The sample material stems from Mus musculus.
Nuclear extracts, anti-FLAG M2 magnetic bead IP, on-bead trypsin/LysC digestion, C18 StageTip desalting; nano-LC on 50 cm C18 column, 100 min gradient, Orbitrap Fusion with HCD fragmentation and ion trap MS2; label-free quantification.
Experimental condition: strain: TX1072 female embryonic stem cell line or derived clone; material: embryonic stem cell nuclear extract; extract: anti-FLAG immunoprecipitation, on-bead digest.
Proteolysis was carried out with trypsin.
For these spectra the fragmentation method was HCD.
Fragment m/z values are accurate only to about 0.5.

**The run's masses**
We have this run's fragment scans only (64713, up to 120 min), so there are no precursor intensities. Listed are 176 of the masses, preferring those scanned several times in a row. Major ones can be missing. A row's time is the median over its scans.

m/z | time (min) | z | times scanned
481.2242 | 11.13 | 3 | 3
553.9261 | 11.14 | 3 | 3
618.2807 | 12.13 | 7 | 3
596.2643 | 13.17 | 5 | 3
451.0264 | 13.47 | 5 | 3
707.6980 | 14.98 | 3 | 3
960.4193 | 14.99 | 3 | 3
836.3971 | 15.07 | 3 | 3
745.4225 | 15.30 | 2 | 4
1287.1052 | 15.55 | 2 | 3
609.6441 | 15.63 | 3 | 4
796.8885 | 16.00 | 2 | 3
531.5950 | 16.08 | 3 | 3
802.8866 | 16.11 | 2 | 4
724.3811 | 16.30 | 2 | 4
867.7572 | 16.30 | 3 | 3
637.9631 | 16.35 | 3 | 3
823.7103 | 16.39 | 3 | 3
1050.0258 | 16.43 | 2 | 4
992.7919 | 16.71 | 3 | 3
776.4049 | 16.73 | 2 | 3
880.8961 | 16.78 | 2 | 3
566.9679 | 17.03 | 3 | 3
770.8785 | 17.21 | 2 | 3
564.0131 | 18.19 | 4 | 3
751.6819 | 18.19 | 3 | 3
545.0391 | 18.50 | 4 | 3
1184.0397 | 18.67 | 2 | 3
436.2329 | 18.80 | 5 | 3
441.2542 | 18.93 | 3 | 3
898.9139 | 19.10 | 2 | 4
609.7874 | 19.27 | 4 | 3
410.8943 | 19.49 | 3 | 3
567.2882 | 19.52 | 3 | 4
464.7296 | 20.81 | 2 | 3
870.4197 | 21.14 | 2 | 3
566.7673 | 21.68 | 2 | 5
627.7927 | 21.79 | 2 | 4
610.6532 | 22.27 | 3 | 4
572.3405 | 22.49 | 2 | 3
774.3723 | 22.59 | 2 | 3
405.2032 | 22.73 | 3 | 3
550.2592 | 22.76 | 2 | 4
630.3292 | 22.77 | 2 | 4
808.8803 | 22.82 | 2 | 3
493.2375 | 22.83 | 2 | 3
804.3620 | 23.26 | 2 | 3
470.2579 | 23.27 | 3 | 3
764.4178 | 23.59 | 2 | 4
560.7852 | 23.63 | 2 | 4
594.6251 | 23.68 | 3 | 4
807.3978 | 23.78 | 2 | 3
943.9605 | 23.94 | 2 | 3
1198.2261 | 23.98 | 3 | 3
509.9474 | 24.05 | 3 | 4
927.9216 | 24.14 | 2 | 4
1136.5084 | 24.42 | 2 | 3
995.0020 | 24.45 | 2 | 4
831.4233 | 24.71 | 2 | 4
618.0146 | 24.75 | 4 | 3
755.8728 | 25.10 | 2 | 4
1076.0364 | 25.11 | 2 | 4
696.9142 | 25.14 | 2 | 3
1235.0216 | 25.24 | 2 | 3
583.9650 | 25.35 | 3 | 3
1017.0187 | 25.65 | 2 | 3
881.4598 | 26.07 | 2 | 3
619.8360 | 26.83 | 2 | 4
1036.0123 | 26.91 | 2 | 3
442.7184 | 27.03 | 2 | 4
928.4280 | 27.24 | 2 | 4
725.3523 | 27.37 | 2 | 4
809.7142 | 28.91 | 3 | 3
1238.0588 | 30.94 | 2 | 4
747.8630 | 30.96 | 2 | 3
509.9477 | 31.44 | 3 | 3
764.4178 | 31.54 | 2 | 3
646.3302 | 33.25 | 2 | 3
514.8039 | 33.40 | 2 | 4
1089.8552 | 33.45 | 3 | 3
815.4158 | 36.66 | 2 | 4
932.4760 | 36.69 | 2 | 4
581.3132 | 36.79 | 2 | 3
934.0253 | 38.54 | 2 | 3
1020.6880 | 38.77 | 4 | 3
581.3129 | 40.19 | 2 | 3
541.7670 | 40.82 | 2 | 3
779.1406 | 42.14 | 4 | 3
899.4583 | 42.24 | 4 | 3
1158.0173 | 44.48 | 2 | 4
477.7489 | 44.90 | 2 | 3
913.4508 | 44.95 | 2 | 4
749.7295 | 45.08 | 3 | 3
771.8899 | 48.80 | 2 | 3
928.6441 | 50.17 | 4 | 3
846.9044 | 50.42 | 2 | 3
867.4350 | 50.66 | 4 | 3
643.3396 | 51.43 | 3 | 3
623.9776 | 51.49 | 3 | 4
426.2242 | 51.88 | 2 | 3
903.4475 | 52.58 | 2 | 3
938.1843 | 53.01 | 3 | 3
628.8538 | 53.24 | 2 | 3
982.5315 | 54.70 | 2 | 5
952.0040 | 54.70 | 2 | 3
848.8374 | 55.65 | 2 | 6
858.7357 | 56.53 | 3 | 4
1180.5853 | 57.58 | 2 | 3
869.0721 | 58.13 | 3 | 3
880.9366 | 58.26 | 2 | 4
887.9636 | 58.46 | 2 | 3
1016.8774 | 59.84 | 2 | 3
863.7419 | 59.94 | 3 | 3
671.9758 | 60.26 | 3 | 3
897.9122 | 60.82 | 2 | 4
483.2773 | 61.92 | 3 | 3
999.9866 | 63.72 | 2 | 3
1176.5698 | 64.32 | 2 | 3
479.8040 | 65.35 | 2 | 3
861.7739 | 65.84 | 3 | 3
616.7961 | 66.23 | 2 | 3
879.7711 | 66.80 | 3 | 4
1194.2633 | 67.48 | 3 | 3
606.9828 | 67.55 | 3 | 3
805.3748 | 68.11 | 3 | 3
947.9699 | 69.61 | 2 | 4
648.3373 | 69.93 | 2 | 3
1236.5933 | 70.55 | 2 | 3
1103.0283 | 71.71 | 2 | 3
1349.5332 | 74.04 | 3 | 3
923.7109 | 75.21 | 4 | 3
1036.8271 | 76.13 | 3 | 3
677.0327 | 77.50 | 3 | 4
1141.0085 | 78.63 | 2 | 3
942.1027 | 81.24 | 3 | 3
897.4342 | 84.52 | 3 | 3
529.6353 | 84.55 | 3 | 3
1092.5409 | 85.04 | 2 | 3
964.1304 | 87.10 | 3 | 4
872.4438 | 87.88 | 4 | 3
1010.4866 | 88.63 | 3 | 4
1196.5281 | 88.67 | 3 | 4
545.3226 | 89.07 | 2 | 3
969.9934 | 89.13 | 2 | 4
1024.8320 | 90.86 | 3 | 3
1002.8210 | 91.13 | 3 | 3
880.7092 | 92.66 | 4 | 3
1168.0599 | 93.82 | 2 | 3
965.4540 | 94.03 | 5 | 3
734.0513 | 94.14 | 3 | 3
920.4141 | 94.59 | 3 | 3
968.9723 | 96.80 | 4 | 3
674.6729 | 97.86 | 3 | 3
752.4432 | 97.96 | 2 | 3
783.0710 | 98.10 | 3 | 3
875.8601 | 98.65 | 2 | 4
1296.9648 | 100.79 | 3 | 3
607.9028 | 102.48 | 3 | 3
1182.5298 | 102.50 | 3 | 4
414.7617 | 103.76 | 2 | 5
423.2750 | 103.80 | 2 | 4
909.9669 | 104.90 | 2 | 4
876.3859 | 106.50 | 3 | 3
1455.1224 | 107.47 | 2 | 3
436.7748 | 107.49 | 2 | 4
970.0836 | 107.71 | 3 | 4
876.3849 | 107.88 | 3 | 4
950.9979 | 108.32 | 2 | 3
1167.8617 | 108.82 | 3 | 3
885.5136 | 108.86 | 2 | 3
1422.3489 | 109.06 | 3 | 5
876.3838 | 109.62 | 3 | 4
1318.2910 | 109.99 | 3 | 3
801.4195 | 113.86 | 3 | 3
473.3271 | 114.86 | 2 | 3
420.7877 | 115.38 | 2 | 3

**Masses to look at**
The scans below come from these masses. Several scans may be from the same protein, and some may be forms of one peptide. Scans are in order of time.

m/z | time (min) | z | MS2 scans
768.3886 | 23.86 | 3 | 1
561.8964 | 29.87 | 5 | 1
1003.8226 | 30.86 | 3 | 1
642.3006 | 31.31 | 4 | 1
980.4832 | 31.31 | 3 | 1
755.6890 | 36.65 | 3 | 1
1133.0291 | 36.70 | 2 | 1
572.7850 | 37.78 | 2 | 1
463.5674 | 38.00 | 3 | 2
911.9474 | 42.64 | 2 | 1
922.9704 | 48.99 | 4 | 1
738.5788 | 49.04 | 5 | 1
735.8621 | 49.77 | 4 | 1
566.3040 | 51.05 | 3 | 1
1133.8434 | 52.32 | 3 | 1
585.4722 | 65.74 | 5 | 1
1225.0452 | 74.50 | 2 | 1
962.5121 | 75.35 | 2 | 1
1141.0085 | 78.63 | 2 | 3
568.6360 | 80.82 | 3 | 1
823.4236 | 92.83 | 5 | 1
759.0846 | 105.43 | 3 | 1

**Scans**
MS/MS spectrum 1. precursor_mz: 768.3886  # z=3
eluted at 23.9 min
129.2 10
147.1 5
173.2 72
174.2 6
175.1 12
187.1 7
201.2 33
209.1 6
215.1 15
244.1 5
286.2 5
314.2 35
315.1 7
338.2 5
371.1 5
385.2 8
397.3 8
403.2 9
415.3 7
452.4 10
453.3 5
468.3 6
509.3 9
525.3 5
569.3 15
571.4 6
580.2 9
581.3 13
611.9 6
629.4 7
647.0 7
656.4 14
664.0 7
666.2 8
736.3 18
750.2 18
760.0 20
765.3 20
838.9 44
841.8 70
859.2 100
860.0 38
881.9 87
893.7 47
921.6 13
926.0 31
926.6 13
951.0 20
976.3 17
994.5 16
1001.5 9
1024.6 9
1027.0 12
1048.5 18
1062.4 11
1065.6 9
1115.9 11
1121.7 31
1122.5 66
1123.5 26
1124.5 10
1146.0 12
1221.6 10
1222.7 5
Plausible peptides:
  (ac)-MDGGNRSVVSEFILQGLSHSK | 0.55
Interpreted peaks:
  129.2 y1-H2O
  147.1 y1
  286.2 y5^2+
  371.1 y3
  385.2 b4-H2O
  403.2 b4
  571.4 y5
  656.4 b6-NH3
  765.3 b14-H2O^2+
  838.9 b15^2+
  859.2 b8
  893.7 y16^2+
  951.0 y17^2+
  1027.0 b19-NH3^2+ or b19-H2O^2+
  1065.6 y20^2+

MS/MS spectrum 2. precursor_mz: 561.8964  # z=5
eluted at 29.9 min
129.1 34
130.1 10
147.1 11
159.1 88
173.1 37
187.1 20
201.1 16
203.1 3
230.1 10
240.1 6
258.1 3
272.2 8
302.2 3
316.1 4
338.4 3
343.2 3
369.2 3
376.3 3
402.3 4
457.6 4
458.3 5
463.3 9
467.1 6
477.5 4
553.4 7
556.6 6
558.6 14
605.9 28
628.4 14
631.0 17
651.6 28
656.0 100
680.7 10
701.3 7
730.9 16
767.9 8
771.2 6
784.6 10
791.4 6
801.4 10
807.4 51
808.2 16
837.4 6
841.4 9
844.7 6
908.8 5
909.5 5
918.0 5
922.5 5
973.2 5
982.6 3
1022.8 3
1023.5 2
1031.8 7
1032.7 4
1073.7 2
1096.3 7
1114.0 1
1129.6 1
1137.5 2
Plausible peptides:
  KEGLDSDVADSSILTSGFQPVSIKPSK | 0.90
Interpreted peaks:
  129.1 y1-H2O
  147.1 y1
  230.1 a2 or y4^2+
  240.1 b2-H2O
  258.1 b2
  272.2 b5^2+
  458.3 b9^2+
  558.6 prec-H2O^5+
  631.0 y18^3+
  837.4 y8-H2O

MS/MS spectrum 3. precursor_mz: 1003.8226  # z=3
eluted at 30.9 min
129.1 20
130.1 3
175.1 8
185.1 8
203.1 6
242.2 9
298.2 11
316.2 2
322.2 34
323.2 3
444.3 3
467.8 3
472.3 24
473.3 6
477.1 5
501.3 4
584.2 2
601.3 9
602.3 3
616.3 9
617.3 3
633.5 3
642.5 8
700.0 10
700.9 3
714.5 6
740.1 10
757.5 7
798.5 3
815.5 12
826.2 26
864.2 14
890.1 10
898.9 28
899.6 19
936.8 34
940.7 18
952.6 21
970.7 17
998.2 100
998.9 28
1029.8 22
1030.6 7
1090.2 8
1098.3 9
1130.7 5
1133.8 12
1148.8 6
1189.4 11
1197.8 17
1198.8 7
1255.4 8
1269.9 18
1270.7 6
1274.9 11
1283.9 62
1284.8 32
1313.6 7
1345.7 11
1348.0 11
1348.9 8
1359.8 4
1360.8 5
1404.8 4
Plausible peptides:
  TTLKGDQSWITKHDDSEDHTIEPLSR | 0.99
Interpreted peaks:
  185.1 b2-H2O
  203.1 b2
  298.2 b3-H2O
  316.2 b3
  444.3 b4
  472.3 y4
  473.3 y4 isotope
  477.1 y8^2+
  501.3 b5
  601.3 y5
  602.3 y5 isotope
  616.3 b6
  617.3 b6 isotope
  642.5 y11^2+ or b17-H2O^3+
  700.0 y12^2+
  714.5 y6
  740.1 b13-H2O^2+
  757.5 y13^2+
  815.5 y7
  826.2 y14^2+
  864.2 b15^2+
  890.1 y15^2+
  936.8 y24^3+
  940.7 y16^2+
  952.6 y8
  998.2 prec-H2O^3+
  1029.8 b18^2+
  1090.2 y18^2+
  1098.3 b19^2+
  1130.7 b10
  1133.8 y19^2+
  1148.8 b20^2+
  1197.8 y20^2+
  1255.4 y21^2+
  1269.9 b22^2+
  1274.9 y22-H2O^2+
  1283.9 y22^2+ or y11
  1348.0 y23^2+
  1359.8 b12
  1360.8 b12 isotope

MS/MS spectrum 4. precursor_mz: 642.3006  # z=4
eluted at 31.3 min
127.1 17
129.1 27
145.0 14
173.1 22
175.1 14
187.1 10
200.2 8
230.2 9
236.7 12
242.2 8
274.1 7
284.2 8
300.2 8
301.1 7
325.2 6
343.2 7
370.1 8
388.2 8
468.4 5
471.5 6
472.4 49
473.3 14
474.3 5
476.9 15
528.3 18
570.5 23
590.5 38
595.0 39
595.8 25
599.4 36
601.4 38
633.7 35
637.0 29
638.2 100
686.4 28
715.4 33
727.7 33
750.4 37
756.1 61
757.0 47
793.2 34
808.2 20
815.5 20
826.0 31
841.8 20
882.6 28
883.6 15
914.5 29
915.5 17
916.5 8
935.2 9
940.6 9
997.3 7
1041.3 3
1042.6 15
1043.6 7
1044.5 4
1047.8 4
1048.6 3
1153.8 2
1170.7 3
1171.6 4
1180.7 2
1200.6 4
Relative to scan 3, the neutral mass is about 443.27 Da lighter. Recurring here: scan 3's y4, y5, y7, y8^2+, y14^2+ and y16^2+. Moved by the same mass, divided by the ion's charge: scan 3's b6 to 173.1 (b2 here), b18^2+ to 808.2 (b14^2+ here).
Plausible peptides:
  GDQSWITKHDDSEDHTIEPLSR | 0.99
Interpreted peaks:
  145.0 a2
  173.1 b2
  175.1 y1
  236.7 y4^2+
  284.2 b3-NH3
  370.1 b4-H2O
  388.2 b4
  472.4 y4
  473.3 y4 isotope
  476.9 y8^2+
  601.4 y5
  638.2 prec-H2O^4+
  750.4 b13^2+
  756.1 y19^3+
  808.2 b14^2+
  815.5 y7
  826.0 y14^2+
  940.6 y16^2+
  997.3 y17^2+

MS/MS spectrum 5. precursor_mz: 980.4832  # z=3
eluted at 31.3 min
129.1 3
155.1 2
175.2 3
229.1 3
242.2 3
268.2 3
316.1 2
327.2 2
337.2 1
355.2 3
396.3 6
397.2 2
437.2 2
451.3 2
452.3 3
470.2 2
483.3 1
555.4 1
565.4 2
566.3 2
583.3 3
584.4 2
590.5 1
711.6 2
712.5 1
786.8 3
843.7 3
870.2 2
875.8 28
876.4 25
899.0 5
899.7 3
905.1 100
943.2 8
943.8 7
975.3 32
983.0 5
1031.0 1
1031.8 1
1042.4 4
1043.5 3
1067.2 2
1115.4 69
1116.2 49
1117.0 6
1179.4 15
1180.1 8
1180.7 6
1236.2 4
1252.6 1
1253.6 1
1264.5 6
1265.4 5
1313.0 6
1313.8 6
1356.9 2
Plausible peptides:
  IDSPGLKPASQQVYRKEPYSEEMMR | 0.99
Interpreted peaks:
  175.2 y1
  229.1 b2
  316.1 b3
  452.3 b5-H2O
  470.2 b5
  565.4 b6-H2O
  566.3 y4
  583.3 b6
  875.8 y22^3+
  876.4 b16-H2O^2+ or b16-NH3^2+
  1042.4 y8
  1043.5 y8 isotope
  1115.4 y18^2+
  1179.4 y19^2+
  1313.0 y22^2+

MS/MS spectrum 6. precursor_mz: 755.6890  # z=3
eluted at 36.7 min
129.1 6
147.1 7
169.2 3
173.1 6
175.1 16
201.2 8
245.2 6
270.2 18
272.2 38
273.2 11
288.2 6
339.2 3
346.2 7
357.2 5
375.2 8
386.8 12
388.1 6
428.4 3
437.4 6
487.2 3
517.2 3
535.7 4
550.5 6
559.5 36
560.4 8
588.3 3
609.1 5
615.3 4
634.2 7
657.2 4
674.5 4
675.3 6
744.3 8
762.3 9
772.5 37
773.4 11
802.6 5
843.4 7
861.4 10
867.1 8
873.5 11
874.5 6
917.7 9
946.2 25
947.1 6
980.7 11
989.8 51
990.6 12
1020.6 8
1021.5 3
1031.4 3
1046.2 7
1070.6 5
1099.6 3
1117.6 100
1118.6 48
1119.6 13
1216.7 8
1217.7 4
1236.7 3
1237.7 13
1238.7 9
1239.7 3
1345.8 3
Plausible peptides:
  SSISGTEEEEVPFTPDEQKR | 0.99
Interpreted peaks:
  147.1 a2
  175.1 b2 or y1
  270.2 b3-H2O
  288.2 b3
  357.2 b4-H2O
  375.2 b4
  386.8 y6^2+
  437.4 y7^2+
  559.5 y9^2+
  560.4 y4
  609.1 y10^2+
  675.3 y5
  772.5 y6
  802.6 y13^2+
  867.1 y14^2+
  873.5 y7
  874.5 y7 isotope
  917.7 y15^2+
  946.2 y16^2+
  980.7 y17-H2O^2+
  989.8 y17^2+
  1020.6 y8
  1021.5 y8 isotope
  1031.4 b10-H2O
  1099.6 y9-H2O
  1117.6 y9
  1118.6 y9 isotope
  1216.7 y10
  1217.7 y10 isotope
  1345.8 y11

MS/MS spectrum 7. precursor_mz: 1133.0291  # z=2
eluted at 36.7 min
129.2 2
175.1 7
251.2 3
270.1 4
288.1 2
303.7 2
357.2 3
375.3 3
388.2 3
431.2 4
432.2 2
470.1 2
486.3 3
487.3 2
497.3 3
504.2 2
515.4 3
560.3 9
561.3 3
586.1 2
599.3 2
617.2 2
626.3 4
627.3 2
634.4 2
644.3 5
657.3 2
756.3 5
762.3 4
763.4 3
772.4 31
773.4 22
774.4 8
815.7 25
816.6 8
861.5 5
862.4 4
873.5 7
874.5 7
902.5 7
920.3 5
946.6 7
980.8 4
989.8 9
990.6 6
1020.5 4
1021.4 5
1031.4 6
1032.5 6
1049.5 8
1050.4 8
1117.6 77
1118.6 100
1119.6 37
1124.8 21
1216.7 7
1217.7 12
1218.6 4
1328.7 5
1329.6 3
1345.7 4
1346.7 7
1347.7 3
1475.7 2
Same neutral mass as scan 6, in a different charge state and at about the same time. Shared peaks include scan 6's y4, y6, y7, y8, y9, y10, y11 and y17^2+.
Plausible peptides:
  SSISGTEEEEVPFTPDEQKR | 0.99
Interpreted peaks:
  270.1 b3-H2O
  288.1 b3
  357.2 b4-H2O
  375.3 b4
  431.2 y3
  432.2 b5
  515.4 b6-H2O
  560.3 y4
  561.3 y4 isotope
  634.4 a7
  644.3 b7-H2O
  657.3 y5-H2O
  772.4 y6
  873.5 y7
  902.5 b9-H2O
  920.3 b9
  989.8 y17^2+
  1020.5 y8
  1021.4 a10
  1031.4 b10-H2O
  1049.5 b10
  1117.6 y9
  1124.8 prec-NH3^2+
  1216.7 y10
  1217.7 a12
  1328.7 y11-NH3
  1329.6 y11-NH3 isotope
  1345.7 y11
  1475.7 b14-H2O

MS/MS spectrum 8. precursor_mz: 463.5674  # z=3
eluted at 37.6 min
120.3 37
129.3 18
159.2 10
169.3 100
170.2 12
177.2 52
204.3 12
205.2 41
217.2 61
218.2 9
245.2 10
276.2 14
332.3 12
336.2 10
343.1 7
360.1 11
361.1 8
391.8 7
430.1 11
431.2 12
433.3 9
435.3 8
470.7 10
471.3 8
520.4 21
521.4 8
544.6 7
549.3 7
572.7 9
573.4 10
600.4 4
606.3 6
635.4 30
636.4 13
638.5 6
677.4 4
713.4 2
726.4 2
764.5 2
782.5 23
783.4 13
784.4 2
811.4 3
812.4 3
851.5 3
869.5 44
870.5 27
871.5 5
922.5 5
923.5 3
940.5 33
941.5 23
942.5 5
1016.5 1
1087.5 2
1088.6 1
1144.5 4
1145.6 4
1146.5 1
Plausible peptides:
  LMGFASFDSTKGK | 0.99
Interpreted peaks:
  120.3 imm. F
  204.3 y2
  217.2 a2
  245.2 b2
  332.3 y3
  391.8 y7^2+
  433.3 y4
  470.7 y9^2+
  520.4 y5
  521.4 y5 isotope
  544.6 y10^2+
  572.7 y11^2+
  635.4 y6
  636.4 y6 isotope
  638.5 y12^2+
  764.5 y7-H2O
  782.5 y7
  783.4 y7 isotope
  869.5 y8 or b8
  922.5 y9-H2O
  940.5 y9
  941.5 y9 isotope
  1087.5 y10
  1088.6 y10 isotope
  1144.5 y11
  1145.6 y11 isotope

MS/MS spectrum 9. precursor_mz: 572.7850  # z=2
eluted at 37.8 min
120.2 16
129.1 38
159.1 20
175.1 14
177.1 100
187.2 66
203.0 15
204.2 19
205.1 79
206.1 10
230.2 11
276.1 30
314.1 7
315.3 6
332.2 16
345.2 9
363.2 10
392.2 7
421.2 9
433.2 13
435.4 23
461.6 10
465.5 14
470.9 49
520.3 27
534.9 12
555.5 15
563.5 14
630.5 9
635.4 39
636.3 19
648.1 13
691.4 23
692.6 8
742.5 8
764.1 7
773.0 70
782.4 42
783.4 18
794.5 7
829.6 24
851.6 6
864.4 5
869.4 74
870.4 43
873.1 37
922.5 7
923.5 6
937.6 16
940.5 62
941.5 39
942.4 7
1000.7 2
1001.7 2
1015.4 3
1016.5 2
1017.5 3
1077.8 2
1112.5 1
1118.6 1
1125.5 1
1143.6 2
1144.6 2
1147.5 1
Compared with scan 8, this peptide measures about 244.12 Da lighter. Shared peaks include scan 8's y3, y4, y5, y6, y7, y7^2+, y9 and y9^2+.
Plausible peptides:
  GFASFDSTKGK | 0.99
Interpreted peaks:
  120.2 imm. F
  129.1 y1-H2O
  177.1 a2
  187.2 b2-H2O
  204.2 y2
  205.1 b2
  276.1 b3
  314.1 y3-H2O
  332.2 y3
  345.2 b4-H2O
  363.2 b4
  392.2 y7^2+
  433.2 y4
  435.4 y8^2+
  470.9 y9^2+
  520.3 y5
  635.4 y6
  636.3 y6 isotope
  782.4 y7
  783.4 y7 isotope
  851.6 y8-H2O
  869.4 y8
  870.4 y8 isotope
  922.5 y9-H2O
  940.5 y9

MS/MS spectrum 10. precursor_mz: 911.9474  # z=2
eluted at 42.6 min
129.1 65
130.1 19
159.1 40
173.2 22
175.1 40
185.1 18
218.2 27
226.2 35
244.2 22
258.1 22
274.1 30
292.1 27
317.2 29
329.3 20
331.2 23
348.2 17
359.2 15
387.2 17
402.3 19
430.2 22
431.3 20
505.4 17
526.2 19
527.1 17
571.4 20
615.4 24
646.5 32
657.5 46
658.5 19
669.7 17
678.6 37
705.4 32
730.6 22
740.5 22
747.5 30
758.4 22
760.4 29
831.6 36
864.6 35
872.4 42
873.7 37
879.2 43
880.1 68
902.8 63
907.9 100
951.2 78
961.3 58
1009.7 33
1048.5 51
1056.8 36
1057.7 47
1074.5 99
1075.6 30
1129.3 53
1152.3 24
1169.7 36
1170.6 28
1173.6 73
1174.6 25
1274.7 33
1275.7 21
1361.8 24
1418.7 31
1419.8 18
Plausible peptides:
  TCSIGSTVDQANESIVAK | 0.99
Interpreted peaks:
  129.1 y1-H2O
  218.2 y2
  274.1 b3-H2O
  292.1 b3
  317.2 y3
  387.2 b4-H2O
  430.2 y4
  646.5 y6
  760.4 y7
  831.6 y8
  902.8 prec-H2O^2+
  1074.5 y10
  1075.6 y10 isotope
  1173.6 y11
  1174.6 y11 isotope
  1274.7 y12
  1275.7 y12 isotope
  1361.8 y13
  1418.7 y14
  1419.8 y14 isotope

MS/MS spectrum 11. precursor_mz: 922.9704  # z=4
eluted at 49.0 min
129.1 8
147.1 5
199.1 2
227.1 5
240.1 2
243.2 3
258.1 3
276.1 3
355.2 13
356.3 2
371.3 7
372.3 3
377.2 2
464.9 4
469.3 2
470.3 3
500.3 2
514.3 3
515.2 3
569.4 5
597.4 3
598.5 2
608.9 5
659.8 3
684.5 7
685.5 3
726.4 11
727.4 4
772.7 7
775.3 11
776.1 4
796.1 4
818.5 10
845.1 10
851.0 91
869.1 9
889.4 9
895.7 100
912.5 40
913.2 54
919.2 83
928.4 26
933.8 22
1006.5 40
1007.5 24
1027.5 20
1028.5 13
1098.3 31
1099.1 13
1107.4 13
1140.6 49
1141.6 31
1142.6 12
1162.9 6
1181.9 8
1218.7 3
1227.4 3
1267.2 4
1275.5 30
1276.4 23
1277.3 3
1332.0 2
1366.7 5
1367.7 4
Plausible peptides:
  RVDVVDEDVLPEKNQEPPALARPDPGLSSSTTEK | 0.99
Interpreted peaks:
  147.1 y1
  258.1 y2-H2O
  276.1 y2
  371.3 b3
  377.2 y3
  464.9 b8^2+
  470.3 b4
  514.3 b9^2+
  569.4 b5
  608.9 y18^3+
  684.5 b6
  685.5 b6 isotope
  775.3 y22^3+
  818.5 y23^3+ or b22-H2O^3+
  869.1 b15^2+
  912.5 y18^2+
  928.4 b8
  933.8 b16^2+
  1006.5 y10
  1007.5 y10 isotope
  1027.5 b9
  1028.5 b9 isotope
  1098.3 y21^2+
  1107.4 y31^3+
  1140.6 b10
  1141.6 b10 isotope
  1218.7 y12
  1275.5 y24^2+
  1332.0 y25^2+
  1366.7 b12
  1367.7 b12 isotope

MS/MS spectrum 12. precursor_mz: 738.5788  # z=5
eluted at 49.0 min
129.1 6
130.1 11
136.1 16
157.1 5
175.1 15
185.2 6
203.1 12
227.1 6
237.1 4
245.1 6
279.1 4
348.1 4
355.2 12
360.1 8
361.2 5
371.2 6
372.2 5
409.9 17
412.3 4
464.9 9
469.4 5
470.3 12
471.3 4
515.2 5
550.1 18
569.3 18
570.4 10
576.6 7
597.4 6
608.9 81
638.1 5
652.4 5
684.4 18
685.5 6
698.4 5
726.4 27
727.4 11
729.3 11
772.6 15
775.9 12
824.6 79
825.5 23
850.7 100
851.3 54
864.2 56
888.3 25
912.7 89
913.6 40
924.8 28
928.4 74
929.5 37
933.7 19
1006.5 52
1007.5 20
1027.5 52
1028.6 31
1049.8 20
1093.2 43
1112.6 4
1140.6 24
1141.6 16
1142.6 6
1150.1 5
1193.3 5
The same neutral mass as scan 11, at another charge and at about the same time. Shared peaks include scan 11's b8, b8^2+, b9, b10, b16^2+, y10, y18^2+ and y18^3+.
Plausible peptides:
  RVDVVDEDVLPEKNQEPPALARPDPGLSSSTTEK | 0.90
Interpreted peaks:
  130.1 y1-NH3
  360.1 y3-NH3
  371.2 b3
  464.9 b8^2+
  470.3 b4
  471.3 b4 isotope
  569.3 b5
  608.9 y18^3+
  652.4 y6
  684.4 b6
  685.5 b6 isotope
  772.6 b21^3+
  824.6 b22^3+
  850.7 y24^3+
  864.2 y17^2+
  888.3 y25^3+
  912.7 y18^2+
  928.4 b8
  929.5 b8 isotope
  933.7 b16^2+
  1006.5 y10
  1007.5 y10 isotope
  1027.5 b9
  1028.6 b9 isotope
  1112.6 a10
  1140.6 b10
  1141.6 b10 isotope

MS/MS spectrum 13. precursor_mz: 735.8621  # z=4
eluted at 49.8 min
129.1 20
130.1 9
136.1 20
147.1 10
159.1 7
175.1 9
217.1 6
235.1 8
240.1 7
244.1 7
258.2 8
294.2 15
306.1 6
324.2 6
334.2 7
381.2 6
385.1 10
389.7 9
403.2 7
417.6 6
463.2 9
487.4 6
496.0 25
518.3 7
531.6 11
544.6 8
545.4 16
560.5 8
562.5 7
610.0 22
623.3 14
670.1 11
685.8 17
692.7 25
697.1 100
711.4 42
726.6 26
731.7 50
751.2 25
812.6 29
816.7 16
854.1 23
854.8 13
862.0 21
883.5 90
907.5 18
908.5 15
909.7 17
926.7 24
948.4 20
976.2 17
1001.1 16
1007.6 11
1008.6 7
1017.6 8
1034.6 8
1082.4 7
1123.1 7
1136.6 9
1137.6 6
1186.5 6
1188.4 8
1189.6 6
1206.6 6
Plausible peptides:
  VGHSIRQPDVEVDGFSELRWDDQQK | 0.99
Interpreted peaks:
  129.1 a2 or y1-H2O
  147.1 y1
  159.1 imm. W
  258.2 y2-NH3
  294.2 b3
  381.2 b4
  389.7 b7^2+
  403.2 y3
  496.0 b9^2+
  518.3 y4
  545.4 b10^2+
  610.0 b11^2+
  726.6 y11^2+
  731.7 prec-H2O^4+
  812.6 y13^2+
  816.7 y20^3+
  862.0 y14^2+
  883.5 y22^3+
  926.7 y15^2+
  976.2 y16^2+
  1082.4 y18^2+

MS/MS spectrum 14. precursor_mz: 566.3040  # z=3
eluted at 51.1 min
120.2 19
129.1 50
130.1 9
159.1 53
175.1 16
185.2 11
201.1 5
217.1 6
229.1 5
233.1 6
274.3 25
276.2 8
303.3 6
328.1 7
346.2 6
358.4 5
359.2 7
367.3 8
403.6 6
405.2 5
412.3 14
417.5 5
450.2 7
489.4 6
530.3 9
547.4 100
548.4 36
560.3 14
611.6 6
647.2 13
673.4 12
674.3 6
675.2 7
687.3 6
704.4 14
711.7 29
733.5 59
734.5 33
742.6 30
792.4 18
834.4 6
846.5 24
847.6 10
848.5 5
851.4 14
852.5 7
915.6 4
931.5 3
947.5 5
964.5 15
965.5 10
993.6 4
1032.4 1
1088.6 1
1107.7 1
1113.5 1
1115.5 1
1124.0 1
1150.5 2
Plausible peptides:
  EKM(ox)FAILDRTVTTR | 0.60
  KEM(ox)FAILDRTVTTR | 0.15
The peaks leave doubt about the order of one residue pair.
Interpreted peaks, taking the likeliest candidate:
  120.2 imm. F
  175.1 y1
  276.2 y2
  367.3 y6^2+
  405.2 b3
  611.6 b10^2+
  647.2 y11^2+
  711.7 b12^2+ or y12-H2O^2+
  733.5 y6
  734.5 y6 isotope
  947.5 b8-NH3
  964.5 b8
  965.5 b8 isotope

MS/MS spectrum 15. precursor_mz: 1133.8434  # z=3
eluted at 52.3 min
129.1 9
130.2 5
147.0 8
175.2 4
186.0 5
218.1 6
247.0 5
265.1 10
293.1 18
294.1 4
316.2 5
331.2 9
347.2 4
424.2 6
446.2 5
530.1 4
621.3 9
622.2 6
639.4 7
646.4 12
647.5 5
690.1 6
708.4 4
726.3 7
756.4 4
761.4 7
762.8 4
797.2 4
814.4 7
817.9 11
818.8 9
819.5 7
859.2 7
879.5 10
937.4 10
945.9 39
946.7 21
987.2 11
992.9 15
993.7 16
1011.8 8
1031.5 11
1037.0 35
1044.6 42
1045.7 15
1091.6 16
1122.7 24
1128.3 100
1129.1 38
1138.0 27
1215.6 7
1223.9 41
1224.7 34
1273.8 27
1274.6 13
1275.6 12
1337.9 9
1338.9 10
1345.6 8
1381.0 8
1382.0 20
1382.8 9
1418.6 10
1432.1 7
Plausible peptides:
  EYMNTSEVSSGKPVSSHCDSPSSIEDSLDLAK | 0.99
Interpreted peaks:
  129.1 y1-H2O
  147.0 y1
  218.1 y2
  265.1 a2
  293.1 b2
  331.2 y3
  424.2 b3
  446.2 y4
  621.3 b5-H2O
  639.4 b5
  646.4 y6
  647.5 y6 isotope
  708.4 b6-H2O
  726.3 b6
  761.4 y7
  859.2 y16^2+
  945.9 y18^2+
  992.9 y29^3+
  1223.9 y24^2+
  1337.9 y26^2+
  1381.0 y27^2+
  1432.1 y28^2+

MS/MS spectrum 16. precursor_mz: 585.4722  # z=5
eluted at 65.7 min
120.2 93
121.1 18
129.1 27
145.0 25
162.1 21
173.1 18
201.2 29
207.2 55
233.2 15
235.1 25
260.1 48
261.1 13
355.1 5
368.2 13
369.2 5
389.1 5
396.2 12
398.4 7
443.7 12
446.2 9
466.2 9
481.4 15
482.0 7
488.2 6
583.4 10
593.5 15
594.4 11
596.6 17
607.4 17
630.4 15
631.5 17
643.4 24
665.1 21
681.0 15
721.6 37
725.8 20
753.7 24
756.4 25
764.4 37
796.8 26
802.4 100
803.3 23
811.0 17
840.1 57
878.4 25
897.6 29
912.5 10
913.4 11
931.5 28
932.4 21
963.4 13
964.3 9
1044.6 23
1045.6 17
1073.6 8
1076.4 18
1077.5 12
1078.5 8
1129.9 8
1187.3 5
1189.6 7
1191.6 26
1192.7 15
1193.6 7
Plausible peptides:
  FSGDLDDQTCREDLHFLFSNHGEIK | 0.99
Interpreted peaks:
  120.2 imm. F
  129.1 y1-H2O
  207.2 a2
  235.1 b2
  260.1 y2
  446.2 y4
  583.4 y5
  596.6 y10^2+
  665.1 b17^3+ or y11^2+
  721.6 y12^2+
  802.4 y20^3+
  840.1 y21^3+
  878.4 b8
  912.5 y15-H2O^2+
  913.4 y8-H2O
  931.5 y8
  932.4 y8 isotope
  1044.6 y9
  1045.6 y9 isotope
  1191.6 y10
  1192.7 y10 isotope

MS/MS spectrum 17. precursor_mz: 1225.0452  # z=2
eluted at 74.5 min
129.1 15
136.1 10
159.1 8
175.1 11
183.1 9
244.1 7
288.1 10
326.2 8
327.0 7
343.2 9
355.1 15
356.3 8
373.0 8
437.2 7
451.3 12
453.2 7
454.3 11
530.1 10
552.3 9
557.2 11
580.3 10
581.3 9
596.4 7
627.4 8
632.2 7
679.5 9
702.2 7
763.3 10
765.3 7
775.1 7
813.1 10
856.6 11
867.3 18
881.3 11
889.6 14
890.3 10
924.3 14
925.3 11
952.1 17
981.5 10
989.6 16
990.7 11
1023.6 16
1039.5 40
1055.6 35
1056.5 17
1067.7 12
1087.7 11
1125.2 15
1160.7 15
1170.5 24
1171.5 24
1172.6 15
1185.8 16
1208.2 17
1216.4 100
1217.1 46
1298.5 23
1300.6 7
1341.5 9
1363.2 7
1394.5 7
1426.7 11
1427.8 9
Plausible peptides:
  EAGDVCYADVQKDGMGMVEYLR | 0.99
Interpreted peaks:
  136.1 imm. Y
  175.1 y1
  183.1 b2-H2O
  288.1 y2
  355.1 b4-H2O
  373.0 b4
  451.3 y3
  454.3 b5-H2O
  557.2 b6-H2O
  580.3 y4
  679.5 y5
  763.3 y13^2+
  856.6 y15^2+
  867.3 y7
  924.3 b9
  981.5 y8-NH3
  989.6 y17^2+
  1023.6 b10
  1039.5 y18^2+
  1055.6 y9
  1056.5 y9 isotope
  1125.2 y20^2+
  1160.7 y21^2+
  1170.5 y10
  1216.4 prec-H2O^2+
  1298.5 y11
  1394.5 b13
  1426.7 y12
  1427.8 y12 isotope

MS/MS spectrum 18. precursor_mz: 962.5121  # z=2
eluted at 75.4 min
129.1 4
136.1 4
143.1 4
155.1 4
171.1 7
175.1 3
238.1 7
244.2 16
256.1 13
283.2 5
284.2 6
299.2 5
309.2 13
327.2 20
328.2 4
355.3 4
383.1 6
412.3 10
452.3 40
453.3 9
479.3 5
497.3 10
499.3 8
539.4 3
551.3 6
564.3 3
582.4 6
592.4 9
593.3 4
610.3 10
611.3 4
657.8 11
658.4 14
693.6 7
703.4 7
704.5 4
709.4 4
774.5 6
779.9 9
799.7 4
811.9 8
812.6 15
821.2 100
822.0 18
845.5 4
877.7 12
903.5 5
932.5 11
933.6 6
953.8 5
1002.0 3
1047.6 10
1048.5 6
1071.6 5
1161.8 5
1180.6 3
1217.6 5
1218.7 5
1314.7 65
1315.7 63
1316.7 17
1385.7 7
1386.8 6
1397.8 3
Plausible peptides:
  GLLPGTAPGLDSAAGFSPAPK | 0.99
Interpreted peaks:
  129.1 y1-H2O
  143.1 a2
  171.1 b2
  244.2 y2
  256.1 a3
  284.2 b3
  412.3 y4
  499.3 y5
  539.4 b6
  582.4 a7
  592.4 b7-H2O
  610.3 b7
  611.3 b7 isotope
  657.8 y14^2+
  703.4 y7
  704.5 y7 isotope
  774.5 y8
  811.9 y18-H2O^2+
  821.2 y18^2+
  845.5 y9
  877.7 y19^2+
  932.5 y10
  933.6 y10 isotope
  1047.6 y11
  1048.5 y11 isotope
  1217.6 y13
  1218.7 y13 isotope
  1314.7 y14
  1315.7 y14 isotope
  1385.7 y15
  1386.8 y15 isotope
  1397.8 a16

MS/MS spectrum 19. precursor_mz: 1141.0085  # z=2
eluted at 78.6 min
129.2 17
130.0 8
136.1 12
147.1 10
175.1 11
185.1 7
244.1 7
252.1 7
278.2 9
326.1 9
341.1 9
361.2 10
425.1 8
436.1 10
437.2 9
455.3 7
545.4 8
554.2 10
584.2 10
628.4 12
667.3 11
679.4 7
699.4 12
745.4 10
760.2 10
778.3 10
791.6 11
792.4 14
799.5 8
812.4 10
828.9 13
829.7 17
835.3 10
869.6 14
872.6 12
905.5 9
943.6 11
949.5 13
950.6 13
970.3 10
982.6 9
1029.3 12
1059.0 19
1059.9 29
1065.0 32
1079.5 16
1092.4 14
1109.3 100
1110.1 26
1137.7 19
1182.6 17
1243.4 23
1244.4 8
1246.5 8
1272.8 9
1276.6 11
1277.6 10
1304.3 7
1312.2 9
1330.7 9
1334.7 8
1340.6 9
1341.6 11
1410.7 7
Plausible peptides:
  (pyro)-QITEEDLEGKTEEEIEM(ox)MK | 0.90
  (pyro)-QITEEDLEGKTEEEIEMM(ox)K | 0.10
Positional isomers that this scan does not fully resolve.
Interpreted peaks, taking the likeliest candidate:
  129.2 y1-H2O
  147.1 y1
  278.2 y2
  326.1 b3
  425.1 y3
  455.3 b4
  554.2 y4
  584.2 b5
  667.3 y5
  699.4 b6
  778.3 y6-H2O
  812.4 b7
  1029.3 y17^2+
  1109.3 b10-NH3
  1340.6 y11

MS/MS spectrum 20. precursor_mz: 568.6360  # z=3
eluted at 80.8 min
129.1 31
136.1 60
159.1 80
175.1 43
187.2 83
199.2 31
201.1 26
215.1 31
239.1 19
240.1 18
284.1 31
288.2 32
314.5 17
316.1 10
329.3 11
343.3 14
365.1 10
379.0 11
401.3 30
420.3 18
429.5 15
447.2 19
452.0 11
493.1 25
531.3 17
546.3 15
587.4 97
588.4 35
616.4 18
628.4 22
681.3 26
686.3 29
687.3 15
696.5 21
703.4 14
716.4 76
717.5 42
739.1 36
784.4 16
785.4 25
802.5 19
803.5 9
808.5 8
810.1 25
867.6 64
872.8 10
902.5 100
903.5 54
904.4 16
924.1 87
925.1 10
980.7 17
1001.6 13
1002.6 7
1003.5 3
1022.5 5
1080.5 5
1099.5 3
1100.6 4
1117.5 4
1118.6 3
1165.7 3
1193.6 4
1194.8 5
Plausible peptides:
  QKPGEYVWEWILR | 0.99
Interpreted peaks:
  129.1 b2^2+
  136.1 imm. Y
  159.1 imm. W
  175.1 y1
  201.1 y3^2+
  239.1 b2-H2O
  288.2 y2
  343.3 b6-H2O^2+
  401.3 y3
  452.0 y6^2+
  587.4 y4
  588.4 y4 isotope
  686.3 b6-NH3
  687.3 b6-NH3 isotope
  703.4 b6
  716.4 y5
  717.5 y5 isotope
  784.4 b7-H2O
  785.4 b7-NH3
  802.5 b7
  803.5 b7 isotope
  902.5 y6
  903.5 y6 isotope
  1001.6 y7
  1002.6 y7 isotope
  1099.5 b9-H2O
  1100.6 b9-NH3
  1117.5 b9
  1118.6 b9 isotope

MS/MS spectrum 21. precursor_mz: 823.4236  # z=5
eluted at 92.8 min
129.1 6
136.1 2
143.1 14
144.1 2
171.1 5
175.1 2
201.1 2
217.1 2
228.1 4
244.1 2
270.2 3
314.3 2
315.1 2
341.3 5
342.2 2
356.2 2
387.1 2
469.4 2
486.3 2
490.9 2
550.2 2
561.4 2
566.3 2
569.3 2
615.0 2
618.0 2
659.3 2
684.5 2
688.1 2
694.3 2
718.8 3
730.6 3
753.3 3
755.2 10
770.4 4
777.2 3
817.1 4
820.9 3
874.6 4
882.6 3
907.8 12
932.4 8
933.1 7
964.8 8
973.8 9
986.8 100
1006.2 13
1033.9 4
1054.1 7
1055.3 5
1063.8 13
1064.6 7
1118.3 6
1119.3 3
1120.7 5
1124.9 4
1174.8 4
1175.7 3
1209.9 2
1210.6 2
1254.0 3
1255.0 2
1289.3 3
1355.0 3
Plausible peptides:
  AVSEVVRPASTPPIMASAIKDEDDEERIIAELEVFER via the M+1 peak | 0.99
Interpreted peaks:
  143.1 a2
  171.1 b2
  175.1 y1
  550.2 y4
  688.1 y11^2+
  817.1 y13^2+
  907.8 b26-H2O^3+ or b26-NH3^3+
  973.8 y25^3+
  1006.2 y26^3+
  1054.1 y17^2+
  1118.3 y18^2+
  1289.3 y22^2+
  1355.0 y23^2+

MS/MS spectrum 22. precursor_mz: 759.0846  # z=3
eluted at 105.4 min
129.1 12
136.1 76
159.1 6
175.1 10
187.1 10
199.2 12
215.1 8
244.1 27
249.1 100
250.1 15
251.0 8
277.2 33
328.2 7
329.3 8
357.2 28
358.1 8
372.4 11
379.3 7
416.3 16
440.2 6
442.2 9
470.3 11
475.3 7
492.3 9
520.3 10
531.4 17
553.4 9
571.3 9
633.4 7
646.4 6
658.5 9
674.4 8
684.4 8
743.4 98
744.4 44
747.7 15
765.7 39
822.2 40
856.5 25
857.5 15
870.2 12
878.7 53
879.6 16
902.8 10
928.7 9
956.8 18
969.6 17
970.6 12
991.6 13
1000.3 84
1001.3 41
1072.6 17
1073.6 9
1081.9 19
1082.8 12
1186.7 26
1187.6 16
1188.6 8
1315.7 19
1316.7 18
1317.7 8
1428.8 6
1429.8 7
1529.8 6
Plausible peptides:
  LYSGVLITLENCLLPDDKLR | 0.99
Interpreted peaks:
  136.1 imm. Y
  175.1 y1
  249.1 a2
  277.2 b2
  372.4 y6^2+
  416.3 y3
  492.3 a5
  520.3 b5
  531.4 y4
  633.4 b6
  646.4 y5
  658.5 y11^2+
  743.4 y6
  744.4 y6 isotope
  765.7 y13^2+
  822.2 y14^2+
  856.5 y7
  857.5 y7 isotope
  878.7 y15^2+
  956.8 y17^2+
  969.6 y8
  970.6 y8 isotope
  1000.3 y18^2+
  1072.6 y9
  1073.6 y9 isotope
  1081.9 y19^2+
  1186.7 y10
  1187.6 y10 isotope
  1315.7 y11
  1316.7 y11 isotope
  1428.8 y12
  1429.8 y12 isotope
  1529.8 y13

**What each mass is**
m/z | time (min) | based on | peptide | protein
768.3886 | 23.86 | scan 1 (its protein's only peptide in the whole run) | (ac)-MDGGNRSVVSEFILQGLSHSK (uncertain) | Or4k45, if the peptide is right (rests on one peptide)
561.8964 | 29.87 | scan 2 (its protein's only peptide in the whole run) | KEGLDSDVADSSILTSGFQPVSIKPSK | Unc5a (rests on one peptide)
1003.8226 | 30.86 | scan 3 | TTLKGDQSWITKHDDSEDHTIEPLSR | Zfp185
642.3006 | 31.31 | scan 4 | GDQSWITKHDDSEDHTIEPLSR | Zfp185
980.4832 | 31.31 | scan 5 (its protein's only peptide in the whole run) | IDSPGLKPASQQVYRKEPYSEEMMR | Tjp1 (rests on one peptide)
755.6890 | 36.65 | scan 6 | SSISGTEEEEVPFTPDEQKR | Zfp185
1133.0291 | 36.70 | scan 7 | SSISGTEEEEVPFTPDEQKR | Zfp185
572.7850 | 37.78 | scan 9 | GFASFDSTKGK | Snrnp27
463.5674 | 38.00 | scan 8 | LMGFASFDSTKGK | Snrnp27
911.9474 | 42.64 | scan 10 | TCSIGSTVDQANESIVAK | Racgap1
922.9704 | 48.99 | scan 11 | RVDVVDEDVLPEKNQEPPALARPDPGLSSSTTEK | a variant or close relative of Zfp185
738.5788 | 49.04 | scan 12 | RVDVVDEDVLPEKNQEPPALARPDPGLSSSTTEK | a variant or close relative of Zfp185
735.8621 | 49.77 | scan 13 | VGHSIRQPDVEVDGFSELRWDDQQK | Parp1
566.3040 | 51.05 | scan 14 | EKM(ox)FAILDRTVTTR (uncertain) | Exoc3, if the peptide is right
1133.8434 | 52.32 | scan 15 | EYMNTSEVSSGKPVSSHCDSPSSIEDSLDLAK | Zfp185
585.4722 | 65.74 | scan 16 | FSGDLDDQTCREDLHFLFSNHGEIK | Ssb
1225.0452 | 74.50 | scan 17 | EAGDVCYADVQKDGMGMVEYLR | Srsf9
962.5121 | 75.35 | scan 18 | GLLPGTAPGLDSAAGFSPAPK | Ccnl2
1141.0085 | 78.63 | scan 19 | (pyro)-QITEEDLEGKTEEEIEM(ox)MK (site uncertain) | Snrnp27
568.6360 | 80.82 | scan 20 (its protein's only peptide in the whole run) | QKPGEYVWEWILR | Friend virus susceptibility 1 (Q3UT63) (rests on one peptide)
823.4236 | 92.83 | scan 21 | AVSEVVRPASTPPIMASAIKDEDDEERIIAELEVFER via the M+1 peak | Srcin1
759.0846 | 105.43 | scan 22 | LYSGVLITLENCLLPDDKLR | Ccnl2

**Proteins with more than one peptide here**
- Scans 3, 4, 6, 7, 11, 12 and 15: 5 peptides of Zinc finger protein 185 (Zfp185, G5E8W8) or of its close relatives.
- Scans 8, 9 and 19: 3 peptides of U4/U6.U5 small nuclear ribonucleoprotein 27 kDa protein (Snrnp27, Q8K194). These scans cover residues 87-118 of its 155 residues.
- Scans 18 and 22: 2 peptides of Cyclin-L2 (Ccnl2, Q9JJA7). These scans cover residues 39-58 and 312-332 of its 518 residues.